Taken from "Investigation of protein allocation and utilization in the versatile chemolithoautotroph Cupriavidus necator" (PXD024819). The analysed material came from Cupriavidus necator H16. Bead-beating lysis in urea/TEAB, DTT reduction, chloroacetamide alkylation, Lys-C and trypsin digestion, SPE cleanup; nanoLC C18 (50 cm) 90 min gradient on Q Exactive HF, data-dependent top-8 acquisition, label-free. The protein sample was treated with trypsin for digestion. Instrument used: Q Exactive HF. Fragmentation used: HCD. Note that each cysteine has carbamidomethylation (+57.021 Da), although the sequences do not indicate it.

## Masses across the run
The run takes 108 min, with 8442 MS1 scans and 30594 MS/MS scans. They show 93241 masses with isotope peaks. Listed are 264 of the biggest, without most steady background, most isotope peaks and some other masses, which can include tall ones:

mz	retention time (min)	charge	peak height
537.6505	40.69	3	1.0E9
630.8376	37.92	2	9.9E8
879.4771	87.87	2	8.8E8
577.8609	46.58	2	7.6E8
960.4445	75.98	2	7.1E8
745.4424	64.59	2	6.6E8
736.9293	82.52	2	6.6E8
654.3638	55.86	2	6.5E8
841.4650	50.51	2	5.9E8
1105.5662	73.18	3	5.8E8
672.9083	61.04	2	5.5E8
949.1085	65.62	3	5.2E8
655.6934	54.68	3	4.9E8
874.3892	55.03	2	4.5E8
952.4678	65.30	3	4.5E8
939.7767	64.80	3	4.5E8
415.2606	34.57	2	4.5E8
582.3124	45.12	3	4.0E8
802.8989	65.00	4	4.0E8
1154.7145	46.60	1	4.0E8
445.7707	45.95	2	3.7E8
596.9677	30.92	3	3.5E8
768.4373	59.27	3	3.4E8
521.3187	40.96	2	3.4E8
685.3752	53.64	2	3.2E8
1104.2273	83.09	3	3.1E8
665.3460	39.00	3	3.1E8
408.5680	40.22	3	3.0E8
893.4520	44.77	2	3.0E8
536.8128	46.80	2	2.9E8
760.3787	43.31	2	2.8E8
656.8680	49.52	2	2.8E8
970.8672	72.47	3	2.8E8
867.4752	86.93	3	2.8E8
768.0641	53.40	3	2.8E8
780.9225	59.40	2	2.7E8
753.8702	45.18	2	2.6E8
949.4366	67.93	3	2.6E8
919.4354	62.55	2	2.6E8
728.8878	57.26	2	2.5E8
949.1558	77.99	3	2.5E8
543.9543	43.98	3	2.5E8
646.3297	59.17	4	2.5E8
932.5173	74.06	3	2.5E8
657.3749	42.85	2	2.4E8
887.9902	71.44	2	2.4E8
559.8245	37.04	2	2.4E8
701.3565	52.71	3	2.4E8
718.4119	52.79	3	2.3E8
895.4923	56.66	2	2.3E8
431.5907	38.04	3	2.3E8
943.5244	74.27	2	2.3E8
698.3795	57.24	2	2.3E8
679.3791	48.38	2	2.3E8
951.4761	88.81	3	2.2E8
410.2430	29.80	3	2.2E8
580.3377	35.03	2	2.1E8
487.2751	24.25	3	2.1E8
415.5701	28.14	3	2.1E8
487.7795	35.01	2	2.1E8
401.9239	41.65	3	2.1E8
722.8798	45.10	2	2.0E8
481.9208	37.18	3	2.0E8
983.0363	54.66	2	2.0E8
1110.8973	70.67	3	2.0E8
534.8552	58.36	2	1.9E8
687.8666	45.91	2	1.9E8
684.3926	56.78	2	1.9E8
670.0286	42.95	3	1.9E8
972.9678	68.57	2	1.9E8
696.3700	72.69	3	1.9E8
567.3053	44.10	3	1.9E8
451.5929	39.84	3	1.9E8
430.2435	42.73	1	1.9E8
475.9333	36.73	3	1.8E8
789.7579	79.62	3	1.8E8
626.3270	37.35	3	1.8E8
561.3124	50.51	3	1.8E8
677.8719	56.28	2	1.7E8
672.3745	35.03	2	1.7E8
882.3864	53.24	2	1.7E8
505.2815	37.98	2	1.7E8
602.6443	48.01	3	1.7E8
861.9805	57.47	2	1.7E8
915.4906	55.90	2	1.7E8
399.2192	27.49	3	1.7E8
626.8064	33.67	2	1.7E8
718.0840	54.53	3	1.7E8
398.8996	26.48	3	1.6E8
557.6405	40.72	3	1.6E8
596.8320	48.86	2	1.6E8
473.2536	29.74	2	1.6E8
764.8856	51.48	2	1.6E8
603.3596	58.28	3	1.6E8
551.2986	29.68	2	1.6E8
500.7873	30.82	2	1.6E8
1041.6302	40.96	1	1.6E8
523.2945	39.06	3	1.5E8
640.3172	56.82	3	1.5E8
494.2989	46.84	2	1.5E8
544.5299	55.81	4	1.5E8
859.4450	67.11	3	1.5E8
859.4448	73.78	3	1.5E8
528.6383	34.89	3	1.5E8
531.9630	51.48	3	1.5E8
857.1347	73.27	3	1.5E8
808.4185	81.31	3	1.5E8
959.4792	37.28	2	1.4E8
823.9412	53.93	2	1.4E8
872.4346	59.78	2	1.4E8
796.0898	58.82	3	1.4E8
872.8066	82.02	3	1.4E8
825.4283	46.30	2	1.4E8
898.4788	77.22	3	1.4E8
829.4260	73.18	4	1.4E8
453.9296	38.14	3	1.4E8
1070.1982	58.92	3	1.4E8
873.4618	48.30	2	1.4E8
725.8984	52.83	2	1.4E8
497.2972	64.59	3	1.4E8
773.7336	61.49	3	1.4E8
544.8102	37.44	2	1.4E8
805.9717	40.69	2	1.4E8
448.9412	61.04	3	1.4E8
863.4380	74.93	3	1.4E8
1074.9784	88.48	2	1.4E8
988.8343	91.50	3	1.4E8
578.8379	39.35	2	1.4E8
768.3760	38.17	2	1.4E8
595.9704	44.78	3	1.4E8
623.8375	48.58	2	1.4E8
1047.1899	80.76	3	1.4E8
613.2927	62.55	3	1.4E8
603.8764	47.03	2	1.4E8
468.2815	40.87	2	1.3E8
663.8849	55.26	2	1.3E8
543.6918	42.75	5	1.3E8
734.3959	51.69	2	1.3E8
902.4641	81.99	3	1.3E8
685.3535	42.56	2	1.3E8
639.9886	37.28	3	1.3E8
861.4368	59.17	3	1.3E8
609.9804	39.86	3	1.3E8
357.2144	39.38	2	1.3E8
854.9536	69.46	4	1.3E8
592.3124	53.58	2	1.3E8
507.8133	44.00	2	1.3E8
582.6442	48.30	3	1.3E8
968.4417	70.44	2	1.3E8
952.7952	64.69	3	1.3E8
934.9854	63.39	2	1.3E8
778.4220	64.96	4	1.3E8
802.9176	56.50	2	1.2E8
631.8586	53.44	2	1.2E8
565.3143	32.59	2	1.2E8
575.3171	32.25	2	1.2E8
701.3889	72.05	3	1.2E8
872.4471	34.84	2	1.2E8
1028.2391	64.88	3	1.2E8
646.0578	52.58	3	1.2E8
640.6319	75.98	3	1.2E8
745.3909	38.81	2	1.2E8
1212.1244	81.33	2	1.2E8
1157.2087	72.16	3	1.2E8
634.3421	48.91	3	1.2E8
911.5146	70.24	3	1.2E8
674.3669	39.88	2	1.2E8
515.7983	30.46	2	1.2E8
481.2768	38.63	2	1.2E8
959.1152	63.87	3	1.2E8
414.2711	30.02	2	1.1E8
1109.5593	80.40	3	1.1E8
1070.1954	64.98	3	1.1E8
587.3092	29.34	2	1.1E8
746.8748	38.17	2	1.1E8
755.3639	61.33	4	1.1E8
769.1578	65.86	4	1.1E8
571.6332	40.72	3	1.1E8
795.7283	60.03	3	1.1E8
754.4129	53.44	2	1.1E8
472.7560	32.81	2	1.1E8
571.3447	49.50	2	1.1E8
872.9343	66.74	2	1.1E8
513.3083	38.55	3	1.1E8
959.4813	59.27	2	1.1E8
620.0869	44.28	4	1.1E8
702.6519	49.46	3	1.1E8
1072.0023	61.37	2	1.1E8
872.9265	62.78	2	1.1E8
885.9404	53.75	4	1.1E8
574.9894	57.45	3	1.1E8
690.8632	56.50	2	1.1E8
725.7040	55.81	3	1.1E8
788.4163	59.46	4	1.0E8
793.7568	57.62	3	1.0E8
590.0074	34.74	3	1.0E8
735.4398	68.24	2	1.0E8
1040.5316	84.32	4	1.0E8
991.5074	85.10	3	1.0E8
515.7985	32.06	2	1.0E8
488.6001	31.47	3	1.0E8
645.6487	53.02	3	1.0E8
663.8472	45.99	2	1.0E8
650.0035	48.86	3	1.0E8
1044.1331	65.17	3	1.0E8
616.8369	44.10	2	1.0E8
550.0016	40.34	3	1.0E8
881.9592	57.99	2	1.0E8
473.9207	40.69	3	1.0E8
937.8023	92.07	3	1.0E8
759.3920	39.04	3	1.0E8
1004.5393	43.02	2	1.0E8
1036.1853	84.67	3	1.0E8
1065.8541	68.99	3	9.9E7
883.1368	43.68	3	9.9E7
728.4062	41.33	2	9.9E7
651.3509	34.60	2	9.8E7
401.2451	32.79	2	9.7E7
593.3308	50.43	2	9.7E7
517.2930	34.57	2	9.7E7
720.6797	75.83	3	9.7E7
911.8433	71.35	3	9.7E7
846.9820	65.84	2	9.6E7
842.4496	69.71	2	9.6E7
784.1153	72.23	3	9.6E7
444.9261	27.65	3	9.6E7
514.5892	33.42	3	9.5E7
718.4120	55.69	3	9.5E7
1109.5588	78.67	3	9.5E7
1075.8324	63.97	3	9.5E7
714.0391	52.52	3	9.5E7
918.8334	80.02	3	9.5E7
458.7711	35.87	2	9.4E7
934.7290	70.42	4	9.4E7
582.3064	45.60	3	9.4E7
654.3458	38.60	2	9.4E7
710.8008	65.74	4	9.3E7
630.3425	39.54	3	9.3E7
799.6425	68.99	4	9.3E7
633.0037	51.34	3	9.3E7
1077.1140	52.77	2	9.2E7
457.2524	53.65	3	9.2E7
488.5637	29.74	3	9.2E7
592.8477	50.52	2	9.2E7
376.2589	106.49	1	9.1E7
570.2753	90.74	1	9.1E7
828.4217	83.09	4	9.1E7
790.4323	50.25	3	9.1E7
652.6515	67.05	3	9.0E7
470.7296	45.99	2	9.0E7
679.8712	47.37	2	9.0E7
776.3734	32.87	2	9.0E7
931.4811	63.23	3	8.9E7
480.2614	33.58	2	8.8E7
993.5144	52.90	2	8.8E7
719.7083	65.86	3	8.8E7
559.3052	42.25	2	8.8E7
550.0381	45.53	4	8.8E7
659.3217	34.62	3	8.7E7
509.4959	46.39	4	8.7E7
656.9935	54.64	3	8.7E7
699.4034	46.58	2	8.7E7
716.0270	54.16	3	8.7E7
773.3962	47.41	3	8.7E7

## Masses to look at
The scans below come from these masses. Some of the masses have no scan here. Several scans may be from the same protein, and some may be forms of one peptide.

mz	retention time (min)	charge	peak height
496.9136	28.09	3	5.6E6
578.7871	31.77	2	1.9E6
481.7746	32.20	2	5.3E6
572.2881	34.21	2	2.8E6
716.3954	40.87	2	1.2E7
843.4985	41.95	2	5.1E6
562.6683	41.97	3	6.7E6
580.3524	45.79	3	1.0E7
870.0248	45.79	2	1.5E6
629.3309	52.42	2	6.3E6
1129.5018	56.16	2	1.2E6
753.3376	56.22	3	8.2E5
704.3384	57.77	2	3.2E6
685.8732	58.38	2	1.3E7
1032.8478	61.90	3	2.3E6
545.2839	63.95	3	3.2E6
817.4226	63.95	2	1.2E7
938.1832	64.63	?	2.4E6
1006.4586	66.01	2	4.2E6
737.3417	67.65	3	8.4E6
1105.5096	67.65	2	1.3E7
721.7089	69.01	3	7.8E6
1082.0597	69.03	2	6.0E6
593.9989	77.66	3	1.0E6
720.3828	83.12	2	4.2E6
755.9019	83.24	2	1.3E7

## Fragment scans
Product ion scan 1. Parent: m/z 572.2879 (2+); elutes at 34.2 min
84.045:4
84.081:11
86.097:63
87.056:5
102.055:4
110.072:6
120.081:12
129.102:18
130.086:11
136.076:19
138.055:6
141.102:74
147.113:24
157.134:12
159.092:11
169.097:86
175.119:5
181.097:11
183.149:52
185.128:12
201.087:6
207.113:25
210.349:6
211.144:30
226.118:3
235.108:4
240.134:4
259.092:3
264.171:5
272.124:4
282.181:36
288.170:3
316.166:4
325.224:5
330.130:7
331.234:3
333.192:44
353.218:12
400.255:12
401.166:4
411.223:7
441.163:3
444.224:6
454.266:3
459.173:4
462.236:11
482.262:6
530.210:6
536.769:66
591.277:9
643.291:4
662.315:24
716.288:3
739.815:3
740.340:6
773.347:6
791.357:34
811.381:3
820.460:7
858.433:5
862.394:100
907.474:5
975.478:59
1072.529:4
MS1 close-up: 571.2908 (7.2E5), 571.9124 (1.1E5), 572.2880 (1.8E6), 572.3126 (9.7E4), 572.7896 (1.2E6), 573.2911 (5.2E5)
Peak identities:
- 147.11: y1
- 333.19: y2
- 462.24: y3
- 591.28: y4
- 662.32: y5
- 791.36: y6
- 862.39: y7
- 975.48: y8
- 1072.53: y9
- 536.77: y9 2+
- 169.10: b2
- 282.18: b3
- 353.22: b4
- 482.26: b5
- 811.38: b8
- 129.10: y1-H2O
- 130.09: y1-NH3
- 316.17: y2-NH3
- 444.22: y3-H2O
- 773.35: y6-H2O
- 264.17: b3-H2O
- 141.10: a2
- 325.22: a4
- 454.27: a5
- 157.13: int(LA-CO)
- 183.15: int(PL-CO)
- 185.13: int(LA)
- 201.09: int(AE)
- 211.14: int(PL)
- 259.09: int(EE)
- 272.12: int(AEA)
- 330.13: int(EAE)
- 401.17: int(AEAE)
- 411.22: int(PLAE)
- 459.17: int(EAEE)
- 84.05: imm E-H2O
- 84.08: imm K-NH3
- 86.10: imm L/I
- 102.06: imm E
- 159.09: imm W
Peptide: APLAEAEEWK, almost certain, 99%
Source protein: Ferredoxin (H16_A2591, Q0K8J7)

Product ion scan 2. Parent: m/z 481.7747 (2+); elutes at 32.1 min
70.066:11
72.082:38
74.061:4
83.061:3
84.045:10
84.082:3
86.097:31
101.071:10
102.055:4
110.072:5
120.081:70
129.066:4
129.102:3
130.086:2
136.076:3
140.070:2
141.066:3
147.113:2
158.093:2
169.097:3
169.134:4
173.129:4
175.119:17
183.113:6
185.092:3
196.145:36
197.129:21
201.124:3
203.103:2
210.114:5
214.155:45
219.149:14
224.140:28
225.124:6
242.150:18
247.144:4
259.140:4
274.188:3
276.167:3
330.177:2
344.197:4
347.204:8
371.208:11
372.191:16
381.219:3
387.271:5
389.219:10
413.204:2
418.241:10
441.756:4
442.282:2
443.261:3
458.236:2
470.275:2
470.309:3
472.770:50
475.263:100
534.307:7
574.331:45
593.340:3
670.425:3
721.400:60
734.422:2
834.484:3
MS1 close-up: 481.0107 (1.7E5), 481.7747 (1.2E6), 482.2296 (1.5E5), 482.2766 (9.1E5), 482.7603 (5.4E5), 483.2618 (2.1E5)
Peak identities:
- 175.12: y1
- 276.17: y2
- 347.20: y3
- 418.24: y4
- 475.26: y5
- 574.33: y6
- 721.40: y7
- 834.48: y8
- 242.15: b2
- 389.22: b3
- 158.09: y1-NH3
- 259.14: y2-NH3
- 330.18: y3-NH3
- 458.24: y5-NH3
- 224.14: b2-H2O
- 225.12: b2-NH3
- 371.21: b3-H2O
- 372.19: b3-NH3
- 470.28: b4-H2O
- 101.07: a1
- 214.16: a2
- 472.77: precursor-H2O 2+
- 129.07: int(GA)
- 219.15: int(FV-CO)
- 247.14: int(FV)
- 72.08: imm V
- 74.06: imm T
- 84.05: imm Q-NH3
- 86.10: imm L/I
- 120.08: imm F
Peptide: QLFVGAATR, almost certain, 99%
Source protein: Citrate synthase (cisY, Q0K8G2)

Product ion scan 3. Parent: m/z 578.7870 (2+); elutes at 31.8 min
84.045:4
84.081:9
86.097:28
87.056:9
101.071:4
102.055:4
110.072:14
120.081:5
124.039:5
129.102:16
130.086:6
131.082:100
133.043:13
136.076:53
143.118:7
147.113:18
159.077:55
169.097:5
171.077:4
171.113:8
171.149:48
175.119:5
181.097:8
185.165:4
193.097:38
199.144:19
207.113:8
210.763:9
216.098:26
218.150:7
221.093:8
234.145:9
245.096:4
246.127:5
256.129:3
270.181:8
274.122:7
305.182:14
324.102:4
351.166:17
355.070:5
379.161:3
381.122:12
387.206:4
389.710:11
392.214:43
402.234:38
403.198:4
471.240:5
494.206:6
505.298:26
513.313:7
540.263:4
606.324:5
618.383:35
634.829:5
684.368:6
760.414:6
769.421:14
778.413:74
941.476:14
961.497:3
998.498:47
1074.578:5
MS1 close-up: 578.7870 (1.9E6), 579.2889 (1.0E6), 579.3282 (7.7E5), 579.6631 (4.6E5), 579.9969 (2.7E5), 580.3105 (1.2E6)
Peak identities:
- 147.11: y1
- 218.15: y2
- 305.18: y3
- 392.21: y4
- 505.30: y5
- 618.38: y6
- 778.41: y7
- 389.71: y7 2+
- 941.48: y8
- 471.24: y8 2+
- 998.50: y9
- 159.08: b2
- 216.10: b3
- 379.16: b4
- 129.10: y1-H2O
- 130.09: y1-NH3
- 131.08: a2
- 351.17: a4
- 193.10: int(GY-CO)
- 221.09: int(GY)
- 246.13: int(CL-CO)
- 274.12: int(CL)
- 324.10: int(YC)
- 381.12: int(GYC)
- 387.21: int(CLI)
- 494.21: int(GYCL)
- 84.08: imm K-NH3
- 86.10: imm L/I
- 133.04: imm C(cam)
- 136.08: imm Y
Peptide: SAGYCLISSAK, almost certain, 99%
Source protein: serine-type D-Ala-D-Ala carboxypeptidase (dac, Q0KEW8)
Likely interfering peptide: VVAVVGHLNSGTSIPASK (3+), giving b2 199.14, y2 234.15, b3 270.18, y4 402.23, y10 961.50, y11 1074.58

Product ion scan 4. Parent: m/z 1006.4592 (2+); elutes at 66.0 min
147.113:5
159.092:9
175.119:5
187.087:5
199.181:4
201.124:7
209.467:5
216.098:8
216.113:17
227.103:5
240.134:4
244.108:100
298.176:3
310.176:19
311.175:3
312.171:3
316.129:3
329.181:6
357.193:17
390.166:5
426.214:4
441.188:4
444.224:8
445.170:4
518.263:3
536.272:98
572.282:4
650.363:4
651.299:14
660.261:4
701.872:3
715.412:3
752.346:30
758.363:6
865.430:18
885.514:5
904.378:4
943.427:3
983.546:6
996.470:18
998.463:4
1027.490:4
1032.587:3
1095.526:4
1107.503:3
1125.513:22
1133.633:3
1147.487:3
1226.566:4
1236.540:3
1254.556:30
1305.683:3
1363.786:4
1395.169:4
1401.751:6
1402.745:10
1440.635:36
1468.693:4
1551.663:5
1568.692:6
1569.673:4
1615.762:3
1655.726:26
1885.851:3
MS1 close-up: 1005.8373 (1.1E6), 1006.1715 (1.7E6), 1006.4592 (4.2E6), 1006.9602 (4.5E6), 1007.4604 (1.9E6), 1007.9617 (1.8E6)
Peak identities:
- 147.11: y1
- 310.18: y2
- 536.27: y4
- 651.30: y5
- 752.35: y6
- 865.43: y7
- 996.47: y8
- 1125.51: y9
- 1254.56: y10
- 1440.64: y11
- 1568.69: y12
- 1655.73: y13
- 244.11: b2
- 357.19: b3
- 444.22: b4
- 572.28: b5
- 758.36: b6
- 1147.49: b9
- 518.26: y4-H2O
- 1107.50: y9-H2O
- 1236.54: y10-H2O
- 1551.66: y12-NH3
- 426.21: b4-H2O
- 216.11: a2
- 201.12: int(IS)
- 216.10: int(SQ)
- 227.10: int(PE)
- 316.13: int(WE)
- 329.18: int(ISQ)
- 390.17: int(PEY)
- 445.17: int(WEE)
- 159.09: imm W
Peptide: GWISQWEEMITDPEYK, almost certain, 99%
Source protein: Citrate synthase (cisY, Q0K8G2)

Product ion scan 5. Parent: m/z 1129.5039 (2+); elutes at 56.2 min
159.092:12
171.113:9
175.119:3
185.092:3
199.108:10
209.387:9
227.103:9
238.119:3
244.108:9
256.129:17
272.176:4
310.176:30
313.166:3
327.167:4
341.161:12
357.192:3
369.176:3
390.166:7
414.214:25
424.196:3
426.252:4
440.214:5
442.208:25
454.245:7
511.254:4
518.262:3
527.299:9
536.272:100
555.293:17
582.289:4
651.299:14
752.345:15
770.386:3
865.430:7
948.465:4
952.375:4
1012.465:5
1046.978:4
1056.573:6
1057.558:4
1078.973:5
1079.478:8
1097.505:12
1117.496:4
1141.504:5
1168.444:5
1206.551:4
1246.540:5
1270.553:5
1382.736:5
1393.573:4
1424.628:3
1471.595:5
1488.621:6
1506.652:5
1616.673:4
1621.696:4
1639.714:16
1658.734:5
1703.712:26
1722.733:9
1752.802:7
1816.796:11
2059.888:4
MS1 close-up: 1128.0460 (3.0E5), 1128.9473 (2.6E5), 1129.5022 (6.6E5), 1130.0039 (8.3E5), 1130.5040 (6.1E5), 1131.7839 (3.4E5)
Relative to scan 4, the neutral mass is about 246.09 Da heavier. Recurring here: that scan's y2, y4, y5, y6 and y7. Moved by the same mass: that scan's b9 to 1393.57 (b11 here).
Peak identities:
- 310.18: y2
- 536.27: y4
- 651.30: y5
- 752.35: y6
- 865.43: y7
- 1012.47: y8
- 1141.50: y9
- 1270.55: y10
- 1488.62: y11
- 1616.67: y12
- 1703.71: y13
- 1816.80: y14
- 2059.89: y16
- 1078.97: y17 2+
- 199.11: b2
- 256.13: b3
- 442.21: b4
- 555.29: b5
- 770.39: b7
- 1117.50: b9
- 1246.54: b10
- 1393.57: b11
- 1506.65: b12
- 1722.73: b14
- 518.26: y4-H2O
- 948.47: y8-CH4SO
- 1206.55: y10-CH4SO
- 1424.63: y11-CH4SO
- 1471.60: y11-NH3
- 1639.71: y13-CH4SO
- 1752.80: y14-CH4SO
- 1046.98: y17-CH4SO 2+
- 238.12: b3-H2O
- 424.20: b4-H2O
- 1658.73: b14-CH4SO
- 171.11: a2
- 414.21: a4
- 527.30: a5
- 1097.51: precursor-CH4SO 2+
- 227.10: int(PE)
- 244.11: int(GW)
- 341.16: int(PGW)
- 357.19: int(GWI)
- 390.17: int(PEY)
- 454.25: int(PGWI)
- 159.09: imm W
- 1079.48: y17 2+ iso1
Peptide: TPGWISQW[Dioxidation]EEM[Oxidation]ITDPEYK, highly likely, 90%
Source protein: Citrate synthase (cisY, Q0K8G2)

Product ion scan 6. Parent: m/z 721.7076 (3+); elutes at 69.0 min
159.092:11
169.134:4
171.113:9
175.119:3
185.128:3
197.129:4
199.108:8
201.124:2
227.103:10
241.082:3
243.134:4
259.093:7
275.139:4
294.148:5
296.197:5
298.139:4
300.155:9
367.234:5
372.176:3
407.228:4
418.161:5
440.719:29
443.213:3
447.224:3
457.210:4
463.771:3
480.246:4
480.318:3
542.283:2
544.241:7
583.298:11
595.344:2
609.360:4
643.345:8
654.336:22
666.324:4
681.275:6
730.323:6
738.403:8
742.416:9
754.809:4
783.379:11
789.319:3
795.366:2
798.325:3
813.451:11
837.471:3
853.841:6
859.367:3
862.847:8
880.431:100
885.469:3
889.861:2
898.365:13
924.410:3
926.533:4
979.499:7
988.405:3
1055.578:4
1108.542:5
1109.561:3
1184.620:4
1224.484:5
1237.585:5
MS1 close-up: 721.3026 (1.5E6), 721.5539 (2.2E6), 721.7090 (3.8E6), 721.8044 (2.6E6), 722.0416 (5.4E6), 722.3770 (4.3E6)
Peak identities:
- 175.12: y1
- 583.30: y5
- 654.34: y6
- 783.38: y7
- 880.43: y8
- 440.72: y8 2+
- 979.50: y9
- 1108.54: y10
- 1237.59: y11
- 171.11: b2
- 300.16: b3
- 447.22: b4
- 643.35: b6
- 742.42: b7
- 813.45: b8
- 926.53: b9
- 1055.58: b10
- 1184.62: b11
- 169.13: int(PV-CO)
- 185.13: int(AL)
- 197.13: int(PV)
- 199.11: int(PE-CO)
- 227.10: int(PE)
- 241.08: int(EE-H2O)
- 243.13: int(LE)
- 259.09: int(EE)
- 296.20: int(PVV)
- 298.14: int(PEA)
- 367.23: int(PVVA)
- 372.18: int(LEE)
- 443.21: int(ALEE)
- 480.32: int(PVVAL)
- 609.36: int(PVVALE)
Peptide: VAEFPVVALEEVPEAGFFGR, almost certain, 99%
Source protein: serine-type D-Ala-D-Ala carboxypeptidase (dac, Q0KEW8)

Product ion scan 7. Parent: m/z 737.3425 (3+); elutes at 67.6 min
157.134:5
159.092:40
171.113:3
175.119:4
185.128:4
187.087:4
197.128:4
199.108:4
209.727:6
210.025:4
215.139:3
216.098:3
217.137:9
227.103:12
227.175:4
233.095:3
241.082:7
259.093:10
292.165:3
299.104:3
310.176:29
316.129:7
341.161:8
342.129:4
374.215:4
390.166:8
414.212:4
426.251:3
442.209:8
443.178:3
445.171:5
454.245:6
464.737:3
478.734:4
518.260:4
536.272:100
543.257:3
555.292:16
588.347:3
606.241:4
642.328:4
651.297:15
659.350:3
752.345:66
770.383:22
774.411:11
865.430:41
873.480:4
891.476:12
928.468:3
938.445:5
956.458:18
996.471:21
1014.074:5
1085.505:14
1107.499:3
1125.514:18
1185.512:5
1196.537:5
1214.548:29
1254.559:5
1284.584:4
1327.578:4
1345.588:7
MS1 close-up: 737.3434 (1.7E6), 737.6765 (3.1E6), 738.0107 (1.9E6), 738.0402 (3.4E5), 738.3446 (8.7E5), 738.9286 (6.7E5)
Compared with scan 4, this peptide measures about 198.10 Da heavier. Shared peaks include scan 4's y2, y4, y5, y6, y7, y8, y9 and y10. Shifted by that mass: scan 4's b2 to 442.21 (b4 here), b3 to 555.29 (b5 here), b4 to 642.33 (b6 here), b5 to 770.38 (b7 here), b6 to 956.46 (b8 here).
Peak identities:
- 310.18: y2
- 536.27: y4
- 651.30: y5
- 752.35: y6
- 865.43: y7
- 996.47: y8
- 1125.51: y9
- 1254.56: y10
- 199.11: b2
- 442.21: b4
- 555.29: b5
- 642.33: b6
- 770.38: b7
- 956.46: b8
- 1085.51: b9
- 1214.55: b10
- 1345.59: b11
- 292.17: y2-H2O
- 518.26: y4-H2O
- 1107.50: y9-H2O
- 938.45: b8-H2O
- 1196.54: b10-H2O
- 1327.58: b11-H2O
- 171.11: a2
- 414.21: a4
- 928.47: a8
- 197.13: int(IT-H2O)
- 215.14: int(IT)
- 216.10: int(SQ)
- 227.10: int(PE)
- 241.08: int(EE-H2O)
- 259.09: int(EE)
- 316.13: int(WE)
- 341.16: int(PGW)
- 342.13: int(DPE)
- 390.17: int(PEY)
- 443.18: int(TDPE)
- 445.17: int(WEE)
- 454.25: int(PGWI)
- 159.09: imm W
Peptide: TPGWISQWEEMITDPEYK, almost certain, 99%
Source protein: Citrate synthase (cisY, Q0K8G2)

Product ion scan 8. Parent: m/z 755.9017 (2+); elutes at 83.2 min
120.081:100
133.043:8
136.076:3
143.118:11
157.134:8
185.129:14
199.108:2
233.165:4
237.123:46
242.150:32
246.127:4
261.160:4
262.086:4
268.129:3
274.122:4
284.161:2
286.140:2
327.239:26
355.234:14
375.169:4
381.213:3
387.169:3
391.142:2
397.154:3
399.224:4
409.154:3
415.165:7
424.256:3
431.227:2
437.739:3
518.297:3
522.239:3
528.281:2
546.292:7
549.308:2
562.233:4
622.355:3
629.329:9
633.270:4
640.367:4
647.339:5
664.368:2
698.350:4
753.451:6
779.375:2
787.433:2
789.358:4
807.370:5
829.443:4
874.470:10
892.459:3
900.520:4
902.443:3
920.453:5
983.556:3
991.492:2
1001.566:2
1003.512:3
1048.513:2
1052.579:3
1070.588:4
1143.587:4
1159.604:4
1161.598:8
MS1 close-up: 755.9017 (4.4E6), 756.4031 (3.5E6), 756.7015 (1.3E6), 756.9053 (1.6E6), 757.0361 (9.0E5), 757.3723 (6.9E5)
Peak identities:
- 237.12: y2
- 185.13: b2
- 242.15: b3
- 355.23: b4
- 640.37: b7
- 753.45: b8
- 900.52: b9
- 1001.57: b10
- 1161.60: b11
- 622.36: b7-H2O
- 983.56: b10-H2O
- 1143.59: b11-H2O
- 157.13: a2
- 327.24: a4
- 199.11: int(PT)
- 233.17: int(LF-CO)
- 246.13: int(CI-CO)
- 261.16: int(LF)
- 262.09: int(TC)
- 268.13: int(PTS-H2O)
- 274.12: int(CI)
- 286.14: int(PTS)
- 375.17: int(TCI)
- 391.14: int(FTC-H2O)
- 399.22: int(IPTS)
- 409.15: int(FTC)
- 522.24: int(LFTC)
- 546.29: int(PTSLF)
- 647.34: int(PTSLFT)
- 120.08: imm F
- 133.04: imm C(cam)
Peptide: ALGIPTSLFTCIFA, almost certain, 99%
Source protein: Citrate synthase (cisY, Q0K8G2)

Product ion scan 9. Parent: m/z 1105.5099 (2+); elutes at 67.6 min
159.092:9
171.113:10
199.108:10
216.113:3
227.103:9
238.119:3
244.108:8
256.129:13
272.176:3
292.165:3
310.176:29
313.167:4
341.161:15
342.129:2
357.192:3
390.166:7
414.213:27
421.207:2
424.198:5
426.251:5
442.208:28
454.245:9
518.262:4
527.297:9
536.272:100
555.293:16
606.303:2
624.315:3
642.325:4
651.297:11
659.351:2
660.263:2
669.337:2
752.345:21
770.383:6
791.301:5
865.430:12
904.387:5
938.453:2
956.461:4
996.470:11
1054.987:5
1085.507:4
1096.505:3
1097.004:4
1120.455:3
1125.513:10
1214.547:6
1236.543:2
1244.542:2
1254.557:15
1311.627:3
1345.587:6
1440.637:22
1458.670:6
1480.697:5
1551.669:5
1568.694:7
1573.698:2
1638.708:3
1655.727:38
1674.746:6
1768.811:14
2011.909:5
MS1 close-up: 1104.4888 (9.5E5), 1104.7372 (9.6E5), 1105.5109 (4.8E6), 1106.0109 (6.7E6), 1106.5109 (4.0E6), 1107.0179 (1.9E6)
Same neutral mass as scan 7, in a different charge state and at about the same time. Recurring here: that scan's y2, y4, y5, y6, y7, y8, y9 and y10.
Peak identities:
- 310.18: y2
- 536.27: y4
- 651.30: y5
- 752.35: y6
- 865.43: y7
- 996.47: y8
- 1125.51: y9
- 1254.56: y10
- 1440.64: y11
- 1568.69: y12
- 1655.73: y13
- 1768.81: y14
- 2011.91: y16
- 1054.99: y17 2+
- 199.11: b2
- 256.13: b3
- 442.21: b4
- 555.29: b5
- 642.33: b6
- 770.38: b7
- 956.46: b8
- 1085.51: b9
- 1214.55: b10
- 1345.59: b11
- 1458.67: b12
- 1674.75: b14
- 292.17: y2-H2O
- 421.21: y3-H2O
- 518.26: y4-H2O
- 1236.54: y10-H2O
- 1551.67: y12-NH3
- 1638.71: y13-NH3
- 238.12: b3-H2O
- 424.20: b4-H2O
- 624.32: b6-H2O
- 938.45: b8-H2O
- 171.11: a2
- 414.21: a4
- 527.30: a5
- 1096.51: precursor-H2O 2+
- 1097.00: precursor-NH3 2+
- 216.11: int(GW-CO)
- 227.10: int(PE)
- 244.11: int(GW)
- 341.16: int(PGW)
- 342.13: int(DPE)
- 357.19: int(GWI)
- 390.17: int(PEY)
- 454.25: int(PGWI)
- 669.34: int(PGWISQ)
- 159.09: imm W
Peptide: TPGWISQWEEMITDPEYK, almost certain, 99%
Source protein: Citrate synthase (cisY, Q0K8G2)

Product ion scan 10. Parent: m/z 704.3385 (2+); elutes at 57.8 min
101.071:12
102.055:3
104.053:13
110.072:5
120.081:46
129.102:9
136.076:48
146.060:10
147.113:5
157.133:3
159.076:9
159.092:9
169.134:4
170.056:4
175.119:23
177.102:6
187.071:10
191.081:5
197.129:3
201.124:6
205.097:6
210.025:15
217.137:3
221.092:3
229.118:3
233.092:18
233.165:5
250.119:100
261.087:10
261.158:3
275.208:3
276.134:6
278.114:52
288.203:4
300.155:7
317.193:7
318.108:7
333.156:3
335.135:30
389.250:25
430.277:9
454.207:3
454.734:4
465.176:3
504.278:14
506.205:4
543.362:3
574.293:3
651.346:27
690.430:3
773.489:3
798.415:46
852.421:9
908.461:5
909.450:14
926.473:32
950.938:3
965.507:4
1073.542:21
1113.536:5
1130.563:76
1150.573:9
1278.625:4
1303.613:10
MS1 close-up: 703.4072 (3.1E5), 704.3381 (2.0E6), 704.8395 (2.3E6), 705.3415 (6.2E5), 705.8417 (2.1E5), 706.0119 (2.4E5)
Peak identities:
- 175.12: y1
- 288.20: y2
- 389.25: y3
- 504.28: y4
- 651.35: y5
- 798.42: y6
- 926.47: y7
- 1073.54: y8
- 1130.56: y9
- 278.11: b2
- 335.14: b3
- 908.46: y7-H2O
- 909.45: y7-NH3
- 454.73: y7-H2O 2+
- 1113.54: y9-NH3
- 261.09: b2-NH3
- 318.11: b3-NH3
- 465.18: b4-NH3
- 250.12: a2
- 177.10: int(GF-CO)
- 205.10: int(GF)
- 221.09: int(YG)
- 276.13: int(FQ)
- 333.16: int(GFQ)
- 101.07: imm Q
- 120.08: imm F
- 136.08: imm Y
Peptide: NYGFQFFDTLR, almost certain, 99%
Source protein: serine-type D-Ala-D-Ala carboxypeptidase (dac, Q0KEW8)

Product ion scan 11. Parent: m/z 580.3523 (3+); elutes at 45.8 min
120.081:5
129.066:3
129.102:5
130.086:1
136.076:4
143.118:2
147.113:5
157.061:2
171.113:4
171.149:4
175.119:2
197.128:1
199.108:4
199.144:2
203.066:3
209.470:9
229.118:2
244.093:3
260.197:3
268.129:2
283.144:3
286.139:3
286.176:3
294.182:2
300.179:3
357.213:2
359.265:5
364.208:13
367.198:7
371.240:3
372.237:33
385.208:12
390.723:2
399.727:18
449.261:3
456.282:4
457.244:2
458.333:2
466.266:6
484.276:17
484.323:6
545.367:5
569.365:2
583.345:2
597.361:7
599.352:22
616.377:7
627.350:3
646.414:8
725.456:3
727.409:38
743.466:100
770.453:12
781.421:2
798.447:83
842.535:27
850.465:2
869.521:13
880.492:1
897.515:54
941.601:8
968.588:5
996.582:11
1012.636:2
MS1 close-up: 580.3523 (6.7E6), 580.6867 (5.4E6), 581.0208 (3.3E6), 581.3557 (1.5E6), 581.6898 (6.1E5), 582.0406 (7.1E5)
Peak identities:
- 147.11: y1
- 260.20: y2
- 359.27: y3
- 458.33: y4
- 545.37: y5
- 646.41: y6
- 743.47: y7
- 372.24: y7 2+
- 842.54: y8
- 941.60: y9
- 1012.64: y10
- 371.24: b3
- 484.32: b4
- 599.35: b5
- 300.18: b5 2+
- 727.41: b6
- 364.21: b6 2+
- 798.45: b7
- 399.73: b7 2+
- 897.52: b8
- 449.26: b8 2+
- 996.58: b9
- 129.10: y1-H2O
- 130.09: y1-NH3
- 725.46: y7-H2O
- 781.42: b7-NH3
- 390.72: b7-H2O 2+
- 880.49: b8-NH3
- 770.45: a7
- 869.52: a8
- 968.59: a9
- 143.12: int(AV-CO)
- 171.11: int(AV)
- 171.15: int(VV-CO)
- 197.13: int(VP)
- 199.11: int(PT)
- 199.14: int(VV)
- 229.12: int(LD)
- 244.09: int(DQ)
- 268.13: int(PTS-H2O)
- 286.14: int(PTS)
- 286.18: int(SVV)
- 385.21: int(VPTS)
- 484.28: int(PTSVV)
- 597.36: int(PTSVVL)
Peptide: RLTLDQAVVPTSVVLK, almost certain, 99%
Source protein: serine-type D-Ala-D-Ala carboxypeptidase (dac, Q0KEW8)

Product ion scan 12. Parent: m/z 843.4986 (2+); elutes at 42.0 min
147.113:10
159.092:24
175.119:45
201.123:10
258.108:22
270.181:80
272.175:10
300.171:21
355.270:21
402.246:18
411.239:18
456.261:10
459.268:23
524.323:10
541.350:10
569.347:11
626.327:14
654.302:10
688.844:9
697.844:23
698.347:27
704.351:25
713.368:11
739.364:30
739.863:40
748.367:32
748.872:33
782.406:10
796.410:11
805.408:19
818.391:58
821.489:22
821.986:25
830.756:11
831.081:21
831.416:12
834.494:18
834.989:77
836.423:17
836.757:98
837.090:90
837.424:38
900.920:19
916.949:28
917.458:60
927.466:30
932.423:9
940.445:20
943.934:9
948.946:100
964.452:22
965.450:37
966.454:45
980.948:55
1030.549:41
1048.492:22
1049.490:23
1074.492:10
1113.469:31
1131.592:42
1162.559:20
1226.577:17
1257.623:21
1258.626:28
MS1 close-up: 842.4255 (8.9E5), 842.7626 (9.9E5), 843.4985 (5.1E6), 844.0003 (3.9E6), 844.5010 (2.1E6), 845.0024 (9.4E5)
Peak identities:
- 175.12: y1
- 402.25: y3
- 569.35: b11-H2O 2+
- 834.49: precursor-H2O 2+
- 834.99: precursor-NH3 2+
Peptide: RLISIVIGTTTEQVR, about even, 60%
Source protein: serine-type D-Ala-D-Ala carboxypeptidase (dac, Q0KEW8), if the peptide is right

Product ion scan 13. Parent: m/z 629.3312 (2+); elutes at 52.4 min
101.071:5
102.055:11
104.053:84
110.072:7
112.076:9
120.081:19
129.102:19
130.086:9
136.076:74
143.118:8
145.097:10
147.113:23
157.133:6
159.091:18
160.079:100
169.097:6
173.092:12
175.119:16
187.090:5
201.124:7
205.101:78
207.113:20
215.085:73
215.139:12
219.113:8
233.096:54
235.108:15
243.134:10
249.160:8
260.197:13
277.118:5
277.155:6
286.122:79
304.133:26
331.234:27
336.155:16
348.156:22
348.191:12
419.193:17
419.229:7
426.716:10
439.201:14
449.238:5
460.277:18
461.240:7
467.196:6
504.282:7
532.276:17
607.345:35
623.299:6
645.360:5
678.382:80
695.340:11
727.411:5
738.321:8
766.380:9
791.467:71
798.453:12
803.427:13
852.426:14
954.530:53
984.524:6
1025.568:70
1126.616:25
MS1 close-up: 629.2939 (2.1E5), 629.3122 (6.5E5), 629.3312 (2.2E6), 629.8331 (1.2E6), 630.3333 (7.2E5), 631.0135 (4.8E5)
Peak identities:
- 147.11: y1
- 260.20: y2
- 331.23: y3
- 460.28: y4
- 607.35: y5
- 678.38: y6
- 791.47: y7
- 954.53: y8
- 1025.57: y9
- 1126.62: y10
- 233.10: b2
- 304.13: b3
- 467.20: b4
- 129.10: y1-H2O
- 130.09: y1-NH3
- 504.28: y9-H2O 2+
- 215.09: b2-H2O
- 286.12: b3-H2O
- 205.10: a2
- 439.20: a4
- 145.10: int(TA-CO)
- 173.09: int(TA)
- 207.11: int(AY-CO)
- 219.11: int(AF)
- 235.11: int(AY)
- 249.16: int(YL-CO)
- 277.12: int(FE)
- 277.16: int(YL)
- 336.16: int(TAY)
- 348.16: int(AFE)
- 348.19: int(AYL)
- 419.19: int(AFEA)
- 419.23: int(AYLA)
- 449.24: int(TAYL)
- 461.24: int(LAFE)
- 102.06: imm E
- 104.05: imm M
- 120.08: imm F
- 136.08: imm Y
Peptide: MTAYLAFEALK, almost certain, 99%
Source protein: serine-type D-Ala-D-Ala carboxypeptidase (dac, Q0KEW8)

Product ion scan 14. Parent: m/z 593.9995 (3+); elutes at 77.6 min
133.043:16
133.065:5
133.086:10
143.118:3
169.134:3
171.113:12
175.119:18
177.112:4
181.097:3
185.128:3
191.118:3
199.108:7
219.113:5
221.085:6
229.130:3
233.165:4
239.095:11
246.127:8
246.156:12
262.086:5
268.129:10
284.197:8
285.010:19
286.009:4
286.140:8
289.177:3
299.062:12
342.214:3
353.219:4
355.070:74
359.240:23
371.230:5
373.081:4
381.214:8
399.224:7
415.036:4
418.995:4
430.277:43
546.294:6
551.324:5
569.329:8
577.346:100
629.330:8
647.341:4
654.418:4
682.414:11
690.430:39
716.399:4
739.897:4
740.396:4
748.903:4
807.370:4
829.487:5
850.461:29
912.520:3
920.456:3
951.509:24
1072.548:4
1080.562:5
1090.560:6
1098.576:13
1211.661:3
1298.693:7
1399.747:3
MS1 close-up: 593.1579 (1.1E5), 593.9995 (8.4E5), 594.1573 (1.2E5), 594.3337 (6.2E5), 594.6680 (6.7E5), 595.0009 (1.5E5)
Peak identities:
- 175.12: y1
- 246.16: y2
- 359.24: y3
- 430.28: y4
- 577.35: y5
- 289.18: y5 2+
- 690.43: y6
- 850.46: y7
- 951.51: y8
- 1098.58: y9
- 1211.66: y10
- 1298.69: y11
- 1399.75: y12
- 748.90: y13 2+
- 171.11: b2
- 284.20: b3
- 569.33: b6
- 682.41: b7
- 829.49: b8
- 1090.56: b10
- 229.13: y2-NH3
- 342.21: y3-NH3
- 1080.56: y9-H2O
- 739.90: y13-H2O 2+
- 551.32: b6-H2O
- 912.52: b9-H2O
- 1072.55: b10-H2O
- 143.12: a2
- 654.42: a7
- 181.10: int(PT-H2O)
- 185.13: int(AL)
- 191.12: int(FA-CO)
- 199.11: int(PT)
- 219.11: int(FA)
- 262.09: int(TC)
- 268.13: int(PTS-H2O)
- 286.14: int(PTS)
- 399.22: int(IPTS)
- 546.29: int(PTSLF)
- 647.34: int(PTSLFT)
- 133.04: imm C(cam)
- 740.40: y13-H2O 2+ iso1
Peptide: LGIPTSLFTCIFALAR, almost certain, 99%
Source protein: Citrate synthase (cisY, Q0K8G2)

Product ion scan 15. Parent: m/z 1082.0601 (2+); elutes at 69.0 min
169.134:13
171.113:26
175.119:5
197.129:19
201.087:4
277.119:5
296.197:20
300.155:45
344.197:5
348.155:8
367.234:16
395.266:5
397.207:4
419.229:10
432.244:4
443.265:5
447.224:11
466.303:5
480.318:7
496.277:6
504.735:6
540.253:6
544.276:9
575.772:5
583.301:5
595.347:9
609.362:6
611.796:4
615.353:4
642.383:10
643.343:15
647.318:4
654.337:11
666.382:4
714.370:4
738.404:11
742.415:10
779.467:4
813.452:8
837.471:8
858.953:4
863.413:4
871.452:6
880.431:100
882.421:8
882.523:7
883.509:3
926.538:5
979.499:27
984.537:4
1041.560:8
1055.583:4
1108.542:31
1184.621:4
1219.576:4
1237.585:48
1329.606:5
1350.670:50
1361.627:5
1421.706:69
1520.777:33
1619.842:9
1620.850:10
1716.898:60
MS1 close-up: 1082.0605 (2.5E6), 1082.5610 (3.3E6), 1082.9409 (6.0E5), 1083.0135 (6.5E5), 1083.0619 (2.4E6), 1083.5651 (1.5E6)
The same neutral mass as scan 6, in a different charge state and at about the same time. Shared peaks include that scan's b11, y1, y5, y6, y8, y9, y10 and y11.
Peak identities:
- 175.12: y1
- 583.30: y5
- 654.34: y6
- 880.43: y8
- 979.50: y9
- 1108.54: y10
- 1237.59: y11
- 1350.67: y12
- 1421.71: y13
- 1520.78: y14
- 1619.84: y15
- 1716.90: y16
- 858.95: y16 2+
- 171.11: b2
- 300.16: b3
- 447.22: b4
- 544.28: b5
- 643.34: b6
- 742.42: b7
- 813.45: b8
- 926.54: b9
- 1055.58: b10
- 1184.62: b11
- 863.41: y8-NH3
- 1219.58: y11-H2O
- 419.23: a4
- 615.35: a6
- 169.13: int(PV-CO)
- 197.13: int(PV)
- 201.09: int(AE)
- 277.12: int(EF)
- 296.20: int(PVV)
- 344.20: int(FPV)
- 348.16: int(AEF)
- 367.23: int(PVVA)
- 397.21: int(VPEA)
- 443.27: int(FPVV)
- 480.32: int(PVVAL)
- 609.36: int(PVVALE)
- 1620.85: y15 iso1
Peptide: VAEFPVVALEEVPEAGFFGR, almost certain, 99%
Source protein: serine-type D-Ala-D-Ala carboxypeptidase (dac, Q0KEW8)

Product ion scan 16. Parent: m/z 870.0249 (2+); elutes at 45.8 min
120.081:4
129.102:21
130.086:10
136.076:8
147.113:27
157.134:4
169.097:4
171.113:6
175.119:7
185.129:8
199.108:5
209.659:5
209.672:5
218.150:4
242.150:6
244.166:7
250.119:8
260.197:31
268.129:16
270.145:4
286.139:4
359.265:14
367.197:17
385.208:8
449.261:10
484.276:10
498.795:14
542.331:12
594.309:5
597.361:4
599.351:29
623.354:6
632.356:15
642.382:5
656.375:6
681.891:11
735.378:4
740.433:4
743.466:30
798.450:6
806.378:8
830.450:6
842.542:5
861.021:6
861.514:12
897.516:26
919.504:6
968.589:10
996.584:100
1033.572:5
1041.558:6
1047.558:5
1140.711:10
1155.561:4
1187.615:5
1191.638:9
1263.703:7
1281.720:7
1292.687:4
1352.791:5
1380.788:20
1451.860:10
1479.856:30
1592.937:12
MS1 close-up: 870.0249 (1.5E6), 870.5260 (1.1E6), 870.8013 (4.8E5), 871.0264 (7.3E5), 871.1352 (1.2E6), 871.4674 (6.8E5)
Same neutral mass as scan 11, at another charge and at about the same time. Shared peaks include scan 11's b8, b8 2+, b9, y1, y2, y3, y7 and y8.
Peak identities:
- 147.11: y1
- 260.20: y2
- 359.27: y3
- 743.47: y7
- 842.54: y8
- 599.35: b5
- 798.45: b7
- 897.52: b8
- 449.26: b8 2+
- 996.58: b9
- 498.80: b9 2+
- 1281.72: b12
- 1380.79: b13
- 1479.86: b14
- 740.43: b14 2+
- 1592.94: b15
- 129.10: y1-H2O
- 130.09: y1-NH3
- 1263.70: b12-H2O
- 632.36: b12-H2O 2+
- 681.89: b13-H2O 2+
- 968.59: a9
- 1352.79: a13
- 1451.86: a14
- 861.02: precursor-H2O 2+
- 861.51: precursor-NH3 2+
- 171.11: int(AV)
- 199.11: int(PT)
- 268.13: int(PTS-H2O)
- 286.14: int(PTS)
- 385.21: int(VPTS)
- 484.28: int(PTSVV)
- 597.36: int(PTSVVL)
Peptide: RLTLDQAVVPTSVVLK, almost certain, 99%
Source protein: serine-type D-Ala-D-Ala carboxypeptidase (dac, Q0KEW8)
Likely interfering peptide: EAIQGHVLAQASLTGTYTLNPNLAK (3+), giving y2 218.15, y5 542.33, y6 656.38, b7 735.38, b9 919.50, y9 1033.57, b10 1047.56, y11 1191.64, y12 1292.69

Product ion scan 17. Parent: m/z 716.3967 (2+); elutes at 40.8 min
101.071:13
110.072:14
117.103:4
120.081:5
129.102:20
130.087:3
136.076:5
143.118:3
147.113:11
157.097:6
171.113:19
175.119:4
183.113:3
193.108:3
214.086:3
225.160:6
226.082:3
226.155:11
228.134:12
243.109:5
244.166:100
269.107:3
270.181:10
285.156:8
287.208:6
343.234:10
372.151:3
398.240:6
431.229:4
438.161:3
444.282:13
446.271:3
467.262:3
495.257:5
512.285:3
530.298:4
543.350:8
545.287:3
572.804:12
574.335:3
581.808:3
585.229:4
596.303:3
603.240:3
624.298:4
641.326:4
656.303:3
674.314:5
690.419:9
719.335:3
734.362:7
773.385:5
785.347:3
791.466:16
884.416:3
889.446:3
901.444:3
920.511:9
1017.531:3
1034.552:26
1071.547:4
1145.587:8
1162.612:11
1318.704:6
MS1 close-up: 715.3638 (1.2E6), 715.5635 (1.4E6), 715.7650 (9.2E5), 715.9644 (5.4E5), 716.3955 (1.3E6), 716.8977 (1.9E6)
Peak identities:
- 147.11: y1
- 244.17: y2
- 343.23: y3
- 444.28: y4
- 543.35: y5
- 690.42: y6
- 791.47: y7
- 920.51: y8
- 1034.55: y9
- 1162.61: y10
- 581.81: y10 2+
- 1318.70: y12
- 171.11: b2
- 270.18: b3
- 398.24: b4
- 512.29: b5
- 641.33: b6
- 889.45: b8
- 129.10: y1-H2O
- 130.09: y1-NH3
- 226.16: y2-H2O
- 1017.53: y9-NH3
- 1145.59: y10-NH3
- 572.80: y10-H2O 2+
- 495.26: b5-NH3
- 624.30: b6-NH3
- 1071.55: b10-H2O
- 143.12: a2
- 157.10: int(GV)
- 228.13: int(VQ)
- 243.11: int(QN)
- 285.16: int(GVQ)
- 372.15: int(QNE)
- 101.07: imm Q
- 120.08: imm F
Peptide: IGVQNETFVTVPK, almost certain, 99%
Source protein: serine-type D-Ala-D-Ala carboxypeptidase (dac, Q0KEW8)

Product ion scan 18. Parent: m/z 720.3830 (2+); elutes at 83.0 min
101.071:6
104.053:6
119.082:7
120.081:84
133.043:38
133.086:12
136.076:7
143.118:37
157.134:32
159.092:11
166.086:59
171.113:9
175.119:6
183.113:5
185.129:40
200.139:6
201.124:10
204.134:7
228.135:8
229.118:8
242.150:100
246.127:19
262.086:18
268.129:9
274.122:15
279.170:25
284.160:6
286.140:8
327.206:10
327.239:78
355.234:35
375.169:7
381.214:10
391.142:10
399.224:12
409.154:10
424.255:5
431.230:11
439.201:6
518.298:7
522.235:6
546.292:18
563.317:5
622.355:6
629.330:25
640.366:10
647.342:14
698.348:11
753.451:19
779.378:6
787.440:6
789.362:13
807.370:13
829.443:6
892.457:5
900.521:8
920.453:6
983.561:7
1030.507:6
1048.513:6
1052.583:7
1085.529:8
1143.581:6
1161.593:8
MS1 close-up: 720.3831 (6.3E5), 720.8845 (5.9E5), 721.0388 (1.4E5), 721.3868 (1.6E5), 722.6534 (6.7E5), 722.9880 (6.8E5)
Against scan 8, the neutral mass is about 71.04 Da lighter. Shared peaks include that scan's b2, b3, b4, b7, b8, b9 and b11. Moved by the same mass: that scan's y2 to 166.09 (y1 here).
Peak identities:
- 166.09: y1
- 279.17: y2
- 439.20: y3
- 1085.53: y9
- 185.13: b2
- 242.15: b3
- 355.23: b4
- 640.37: b7
- 753.45: b8
- 900.52: b9
- 1161.59: b11
- 522.24: y4-H2O
- 622.36: b7-H2O
- 983.56: b10-H2O
- 1143.58: b11-H2O
- 157.13: a2
- 327.24: a4
- 143.12: int(LG-CO)
- 171.11: int(LG)
- 183.11: int(SL-H2O)
- 201.12: int(SL)
- 246.13: int(CI-CO)
- 262.09: int(TC)
- 268.13: int(PTS-H2O)
- 274.12: int(CI)
- 286.14: int(PTS)
- 375.17: int(TCI)
- 391.14: int(FTC-H2O)
- 399.22: int(IPTS)
- 409.15: int(FTC)
- 546.29: int(PTSLF)
- 647.34: int(PTSLFT)
- 120.08: imm F
- 133.04: imm C(cam)
Peptide: ALGIPTSLFTCIF, almost certain, 99%
Source protein: Citrate synthase (cisY, Q0K8G2)

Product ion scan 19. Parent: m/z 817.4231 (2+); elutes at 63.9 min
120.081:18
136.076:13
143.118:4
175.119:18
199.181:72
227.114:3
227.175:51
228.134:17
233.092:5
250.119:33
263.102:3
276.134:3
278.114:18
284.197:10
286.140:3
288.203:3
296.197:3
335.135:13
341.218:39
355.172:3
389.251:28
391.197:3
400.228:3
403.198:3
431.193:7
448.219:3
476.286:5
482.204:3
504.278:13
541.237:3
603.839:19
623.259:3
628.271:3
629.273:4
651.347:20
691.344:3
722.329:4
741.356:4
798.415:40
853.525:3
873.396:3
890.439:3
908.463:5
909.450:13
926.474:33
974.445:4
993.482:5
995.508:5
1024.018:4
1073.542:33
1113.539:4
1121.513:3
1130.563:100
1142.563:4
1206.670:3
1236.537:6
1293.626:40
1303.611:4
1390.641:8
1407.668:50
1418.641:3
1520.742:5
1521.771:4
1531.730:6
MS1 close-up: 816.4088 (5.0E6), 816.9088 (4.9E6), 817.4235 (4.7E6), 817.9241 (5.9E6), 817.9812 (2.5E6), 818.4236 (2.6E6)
Against scan 10, this peptide measures about 226.17 Da heavier. The peaks in common include that scan's y1, y2, y3, y5, y6, y7 and y8. Shifted by that mass: that scan's b2 to 504.28 (b4 here).
Peak identities:
- 175.12: y1
- 288.20: y2
- 389.25: y3
- 651.35: y5
- 798.42: y6
- 926.47: y7
- 1073.54: y8
- 1293.63: y10
- 1407.67: y11
- 1520.74: y12
- 227.18: b2
- 341.22: b3
- 504.28: b4
- 1130.56: b9
- 391.20: y6-NH3 2+
- 908.46: y7-H2O
- 909.45: y7-NH3
- 1390.64: y11-NH3
- 691.34: b6-NH3
- 1113.54: b9-NH3
- 199.18: a2
- 476.29: a4
- 228.13: int(LN)
- 250.12: int(NY-CO)
- 263.10: int(FD)
- 276.13: int(FQ)
- 278.11: int(NY)
- 335.14: int(NYG)
- 448.22: int(LNYG)
- 482.20: int(NYGF)
- 120.08: imm F
- 136.08: imm Y
Peptide: ILNYGFQFFDTLR, almost certain, 99%
Source protein: serine-type D-Ala-D-Ala carboxypeptidase (dac, Q0KEW8)
Likely interfering peptide: LLGIDFTMLSGEAGHA (2+), giving y2 227.11, b3 284.20, y4 355.17, y6 541.24, y7 628.27, y8 741.36

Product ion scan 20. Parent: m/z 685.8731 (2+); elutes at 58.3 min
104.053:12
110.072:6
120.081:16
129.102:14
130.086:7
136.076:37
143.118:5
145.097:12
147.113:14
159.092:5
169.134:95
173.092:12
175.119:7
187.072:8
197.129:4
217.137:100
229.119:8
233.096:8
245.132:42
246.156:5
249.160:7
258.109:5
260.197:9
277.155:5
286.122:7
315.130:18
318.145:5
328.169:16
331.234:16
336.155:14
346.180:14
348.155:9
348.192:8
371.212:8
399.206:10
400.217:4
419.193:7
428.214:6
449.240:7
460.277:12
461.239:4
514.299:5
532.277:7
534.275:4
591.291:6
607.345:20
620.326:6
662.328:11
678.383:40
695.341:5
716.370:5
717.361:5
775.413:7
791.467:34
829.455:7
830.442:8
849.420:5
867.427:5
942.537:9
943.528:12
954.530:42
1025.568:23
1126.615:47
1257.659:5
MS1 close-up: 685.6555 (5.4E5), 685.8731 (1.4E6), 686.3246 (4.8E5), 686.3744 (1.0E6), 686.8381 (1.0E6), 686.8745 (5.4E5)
Against scan 13, this peptide measures about 113.08 Da heavier. Recurring here: scan 13's y3, y4, y5, y6, y7, y8, y9 and y10. Shifted by that mass: that scan's b2 to 346.18 (b3 here).
Peak identities:
- 147.11: y1
- 260.20: y2
- 331.23: y3
- 460.28: y4
- 607.35: y5
- 678.38: y6
- 791.47: y7
- 954.53: y8
- 1025.57: y9
- 1126.62: y10
- 1257.66: y11
- 245.13: b2
- 346.18: b3
- 129.10: y1-H2O
- 130.09: y1-NH3
- 620.33: y11-H2O 2+
- 328.17: b3-H2O
- 399.21: b4-H2O
- 217.14: a2
- 145.10: int(TA-CO)
- 173.09: int(TA)
- 233.10: int(MT)
- 249.16: int(YL-CO)
- 277.16: int(YL)
- 318.15: int(TAY-H2O)
- 336.16: int(TAY)
- 348.16: int(AFE)
- 348.19: int(AYL)
- 419.19: int(AFEA)
- 449.24: int(TAYL)
- 461.24: int(LAFE)
- 104.05: imm M
- 120.08: imm F
- 136.08: imm Y
Peptide: LMTAYLAFEALK, almost certain, 99%
Source protein: serine-type D-Ala-D-Ala carboxypeptidase (dac, Q0KEW8)

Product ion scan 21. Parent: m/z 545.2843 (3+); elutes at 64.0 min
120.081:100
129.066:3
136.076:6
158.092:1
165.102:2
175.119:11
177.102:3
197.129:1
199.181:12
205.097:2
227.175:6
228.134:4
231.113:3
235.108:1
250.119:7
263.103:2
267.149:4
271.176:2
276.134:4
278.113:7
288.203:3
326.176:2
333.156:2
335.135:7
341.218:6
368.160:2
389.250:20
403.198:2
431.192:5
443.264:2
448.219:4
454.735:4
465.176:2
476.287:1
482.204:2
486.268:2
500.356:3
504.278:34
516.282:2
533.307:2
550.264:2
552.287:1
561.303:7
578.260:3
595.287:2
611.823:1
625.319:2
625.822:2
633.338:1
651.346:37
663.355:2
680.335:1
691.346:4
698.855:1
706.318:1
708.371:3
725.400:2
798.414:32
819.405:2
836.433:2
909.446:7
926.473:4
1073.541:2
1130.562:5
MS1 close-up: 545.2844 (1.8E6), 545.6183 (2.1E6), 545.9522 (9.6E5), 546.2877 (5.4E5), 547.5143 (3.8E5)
The same neutral mass as scan 19, in a different charge state and at about the same time. Shared peaks include that scan's b9, y1, y2, y3, y5, y6, y7 and y8.
Peak identities:
- 175.12: y1
- 288.20: y2
- 389.25: y3
- 651.35: y5
- 326.18: y5 2+
- 798.41: y6
- 926.47: y7
- 1073.54: y8
- 227.18: b2
- 341.22: b3
- 504.28: b4
- 561.30: b5
- 708.37: b6
- 836.43: b7
- 1130.56: b9
- 158.09: y1-NH3
- 271.18: y2-NH3
- 633.34: y5-H2O
- 909.45: y7-NH3
- 454.74: y7-H2O 2+
- 486.27: b4-H2O
- 691.35: b6-NH3
- 819.41: b7-NH3
- 199.18: a2
- 476.29: a4
- 533.31: a5
- 177.10: int(GF-CO)
- 205.10: int(GF)
- 228.13: int(LN)
- 235.11: int(FD-CO)
- 250.12: int(NY-CO)
- 263.10: int(FD)
- 276.13: int(FQ)
- 278.11: int(NY)
- 333.16: int(GFQ)
- 335.14: int(NYG)
- 368.16: int(YGF)
- 448.22: int(LNYG)
- 482.20: int(NYGF)
- 120.08: imm F
- 136.08: imm Y
Peptide: ILNYGFQFFDTLR, almost certain, 99%
Source protein: serine-type D-Ala-D-Ala carboxypeptidase (dac, Q0KEW8)

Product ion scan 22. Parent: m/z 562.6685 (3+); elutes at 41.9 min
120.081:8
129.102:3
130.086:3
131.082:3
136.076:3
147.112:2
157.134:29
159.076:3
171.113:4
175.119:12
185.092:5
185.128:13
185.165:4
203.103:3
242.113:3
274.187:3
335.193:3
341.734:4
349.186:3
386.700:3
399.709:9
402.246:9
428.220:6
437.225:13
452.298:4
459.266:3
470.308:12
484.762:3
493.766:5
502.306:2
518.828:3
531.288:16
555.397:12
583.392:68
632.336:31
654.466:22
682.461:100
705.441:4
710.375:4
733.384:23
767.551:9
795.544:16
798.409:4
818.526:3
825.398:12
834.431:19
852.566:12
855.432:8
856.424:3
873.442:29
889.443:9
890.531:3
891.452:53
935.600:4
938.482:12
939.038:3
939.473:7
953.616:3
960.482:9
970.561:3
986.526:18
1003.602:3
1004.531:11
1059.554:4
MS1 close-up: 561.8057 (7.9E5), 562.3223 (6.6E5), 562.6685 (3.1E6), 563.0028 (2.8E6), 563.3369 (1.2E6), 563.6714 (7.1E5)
Peak identities:
- 175.12: y1
- 274.19: y2
- 402.25: y3
- 531.29: y4
- 632.34: y5
- 733.38: y6
- 834.43: y7
- 891.45: y8
- 1004.53: y9
- 470.31: b4
- 583.39: b5
- 682.46: b6
- 341.73: b6 2+
- 795.54: b7
- 852.57: b8
- 953.62: b9
- 873.44: y8-H2O
- 437.23: y8-H2O 2+
- 986.53: y9-H2O
- 493.77: y9-H2O 2+
- 452.30: b4-H2O
- 935.60: b9-H2O
- 518.83: b10-H2O 2+
- 555.40: a5
- 654.47: a6
- 767.55: a7
- 131.08: int(GT-CO)
- 159.08: int(GT)
- 171.11: int(IG)
- 185.09: int(TT-H2O)
- 203.10: int(TT)
Peptide: RLISIVIGTTTEQVR, almost certain, 99%
Source protein: serine-type D-Ala-D-Ala carboxypeptidase (dac, Q0KEW8)

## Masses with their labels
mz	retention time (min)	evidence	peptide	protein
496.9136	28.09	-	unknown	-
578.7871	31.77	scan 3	SAGYCLISSAK	dac
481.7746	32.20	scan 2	QLFVGAATR	cisY
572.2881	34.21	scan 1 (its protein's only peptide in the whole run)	APLAEAEEWK	Ferredoxin (Q0K8J7) (rests on one peptide)
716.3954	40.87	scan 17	IGVQNETFVTVPK	dac
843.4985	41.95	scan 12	RLISIVIGTTTEQVR (uncertain)	dac, if the peptide is right
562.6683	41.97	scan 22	RLISIVIGTTTEQVR	dac
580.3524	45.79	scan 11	RLTLDQAVVPTSVVLK	dac
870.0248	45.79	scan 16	RLTLDQAVVPTSVVLK	dac
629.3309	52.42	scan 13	MTAYLAFEALK	dac
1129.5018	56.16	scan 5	TPGWISQW[Dioxidation]EEM[Oxidation]ITDPEYK	cisY
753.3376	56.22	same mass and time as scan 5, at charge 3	TPGWISQW[Dioxidation]EEM[Oxidation]ITDPEYK	cisY
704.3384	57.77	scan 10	NYGFQFFDTLR	dac
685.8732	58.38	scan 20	LMTAYLAFEALK	dac
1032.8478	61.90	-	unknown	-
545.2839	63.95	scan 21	ILNYGFQFFDTLR	dac
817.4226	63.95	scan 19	ILNYGFQFFDTLR	dac
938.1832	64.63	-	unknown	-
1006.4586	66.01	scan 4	GWISQWEEMITDPEYK	cisY
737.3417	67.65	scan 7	TPGWISQWEEMITDPEYK	cisY
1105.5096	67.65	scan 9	TPGWISQWEEMITDPEYK	cisY
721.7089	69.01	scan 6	VAEFPVVALEEVPEAGFFGR	dac
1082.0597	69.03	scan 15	VAEFPVVALEEVPEAGFFGR	dac
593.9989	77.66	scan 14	LGIPTSLFTCIFALAR	cisY
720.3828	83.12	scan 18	ALGIPTSLFTCIF	cisY
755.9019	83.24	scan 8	ALGIPTSLFTCIFA	cisY

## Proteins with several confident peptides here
- Scans 2, 4, 5, 7, 8, 9, 14 and 18: 6 peptides of Citrate synthase (cisY, Q0K8G2). These scans cover residues 377-411 and 417-425 of its 433 residues.
- Scans 3, 6, 10, 11, 13, 15, 16, 17, 19, 20, 21 and 22: 9 peptides of serine-type D-Ala-D-Ala carboxypeptidase (dac, Q0KEW8). These scans cover residues 74-85, 88-103, 240-250, 262-276, 283-295, 318-330 and 368-387 of its 399 residues. Scan 12 may belong here too.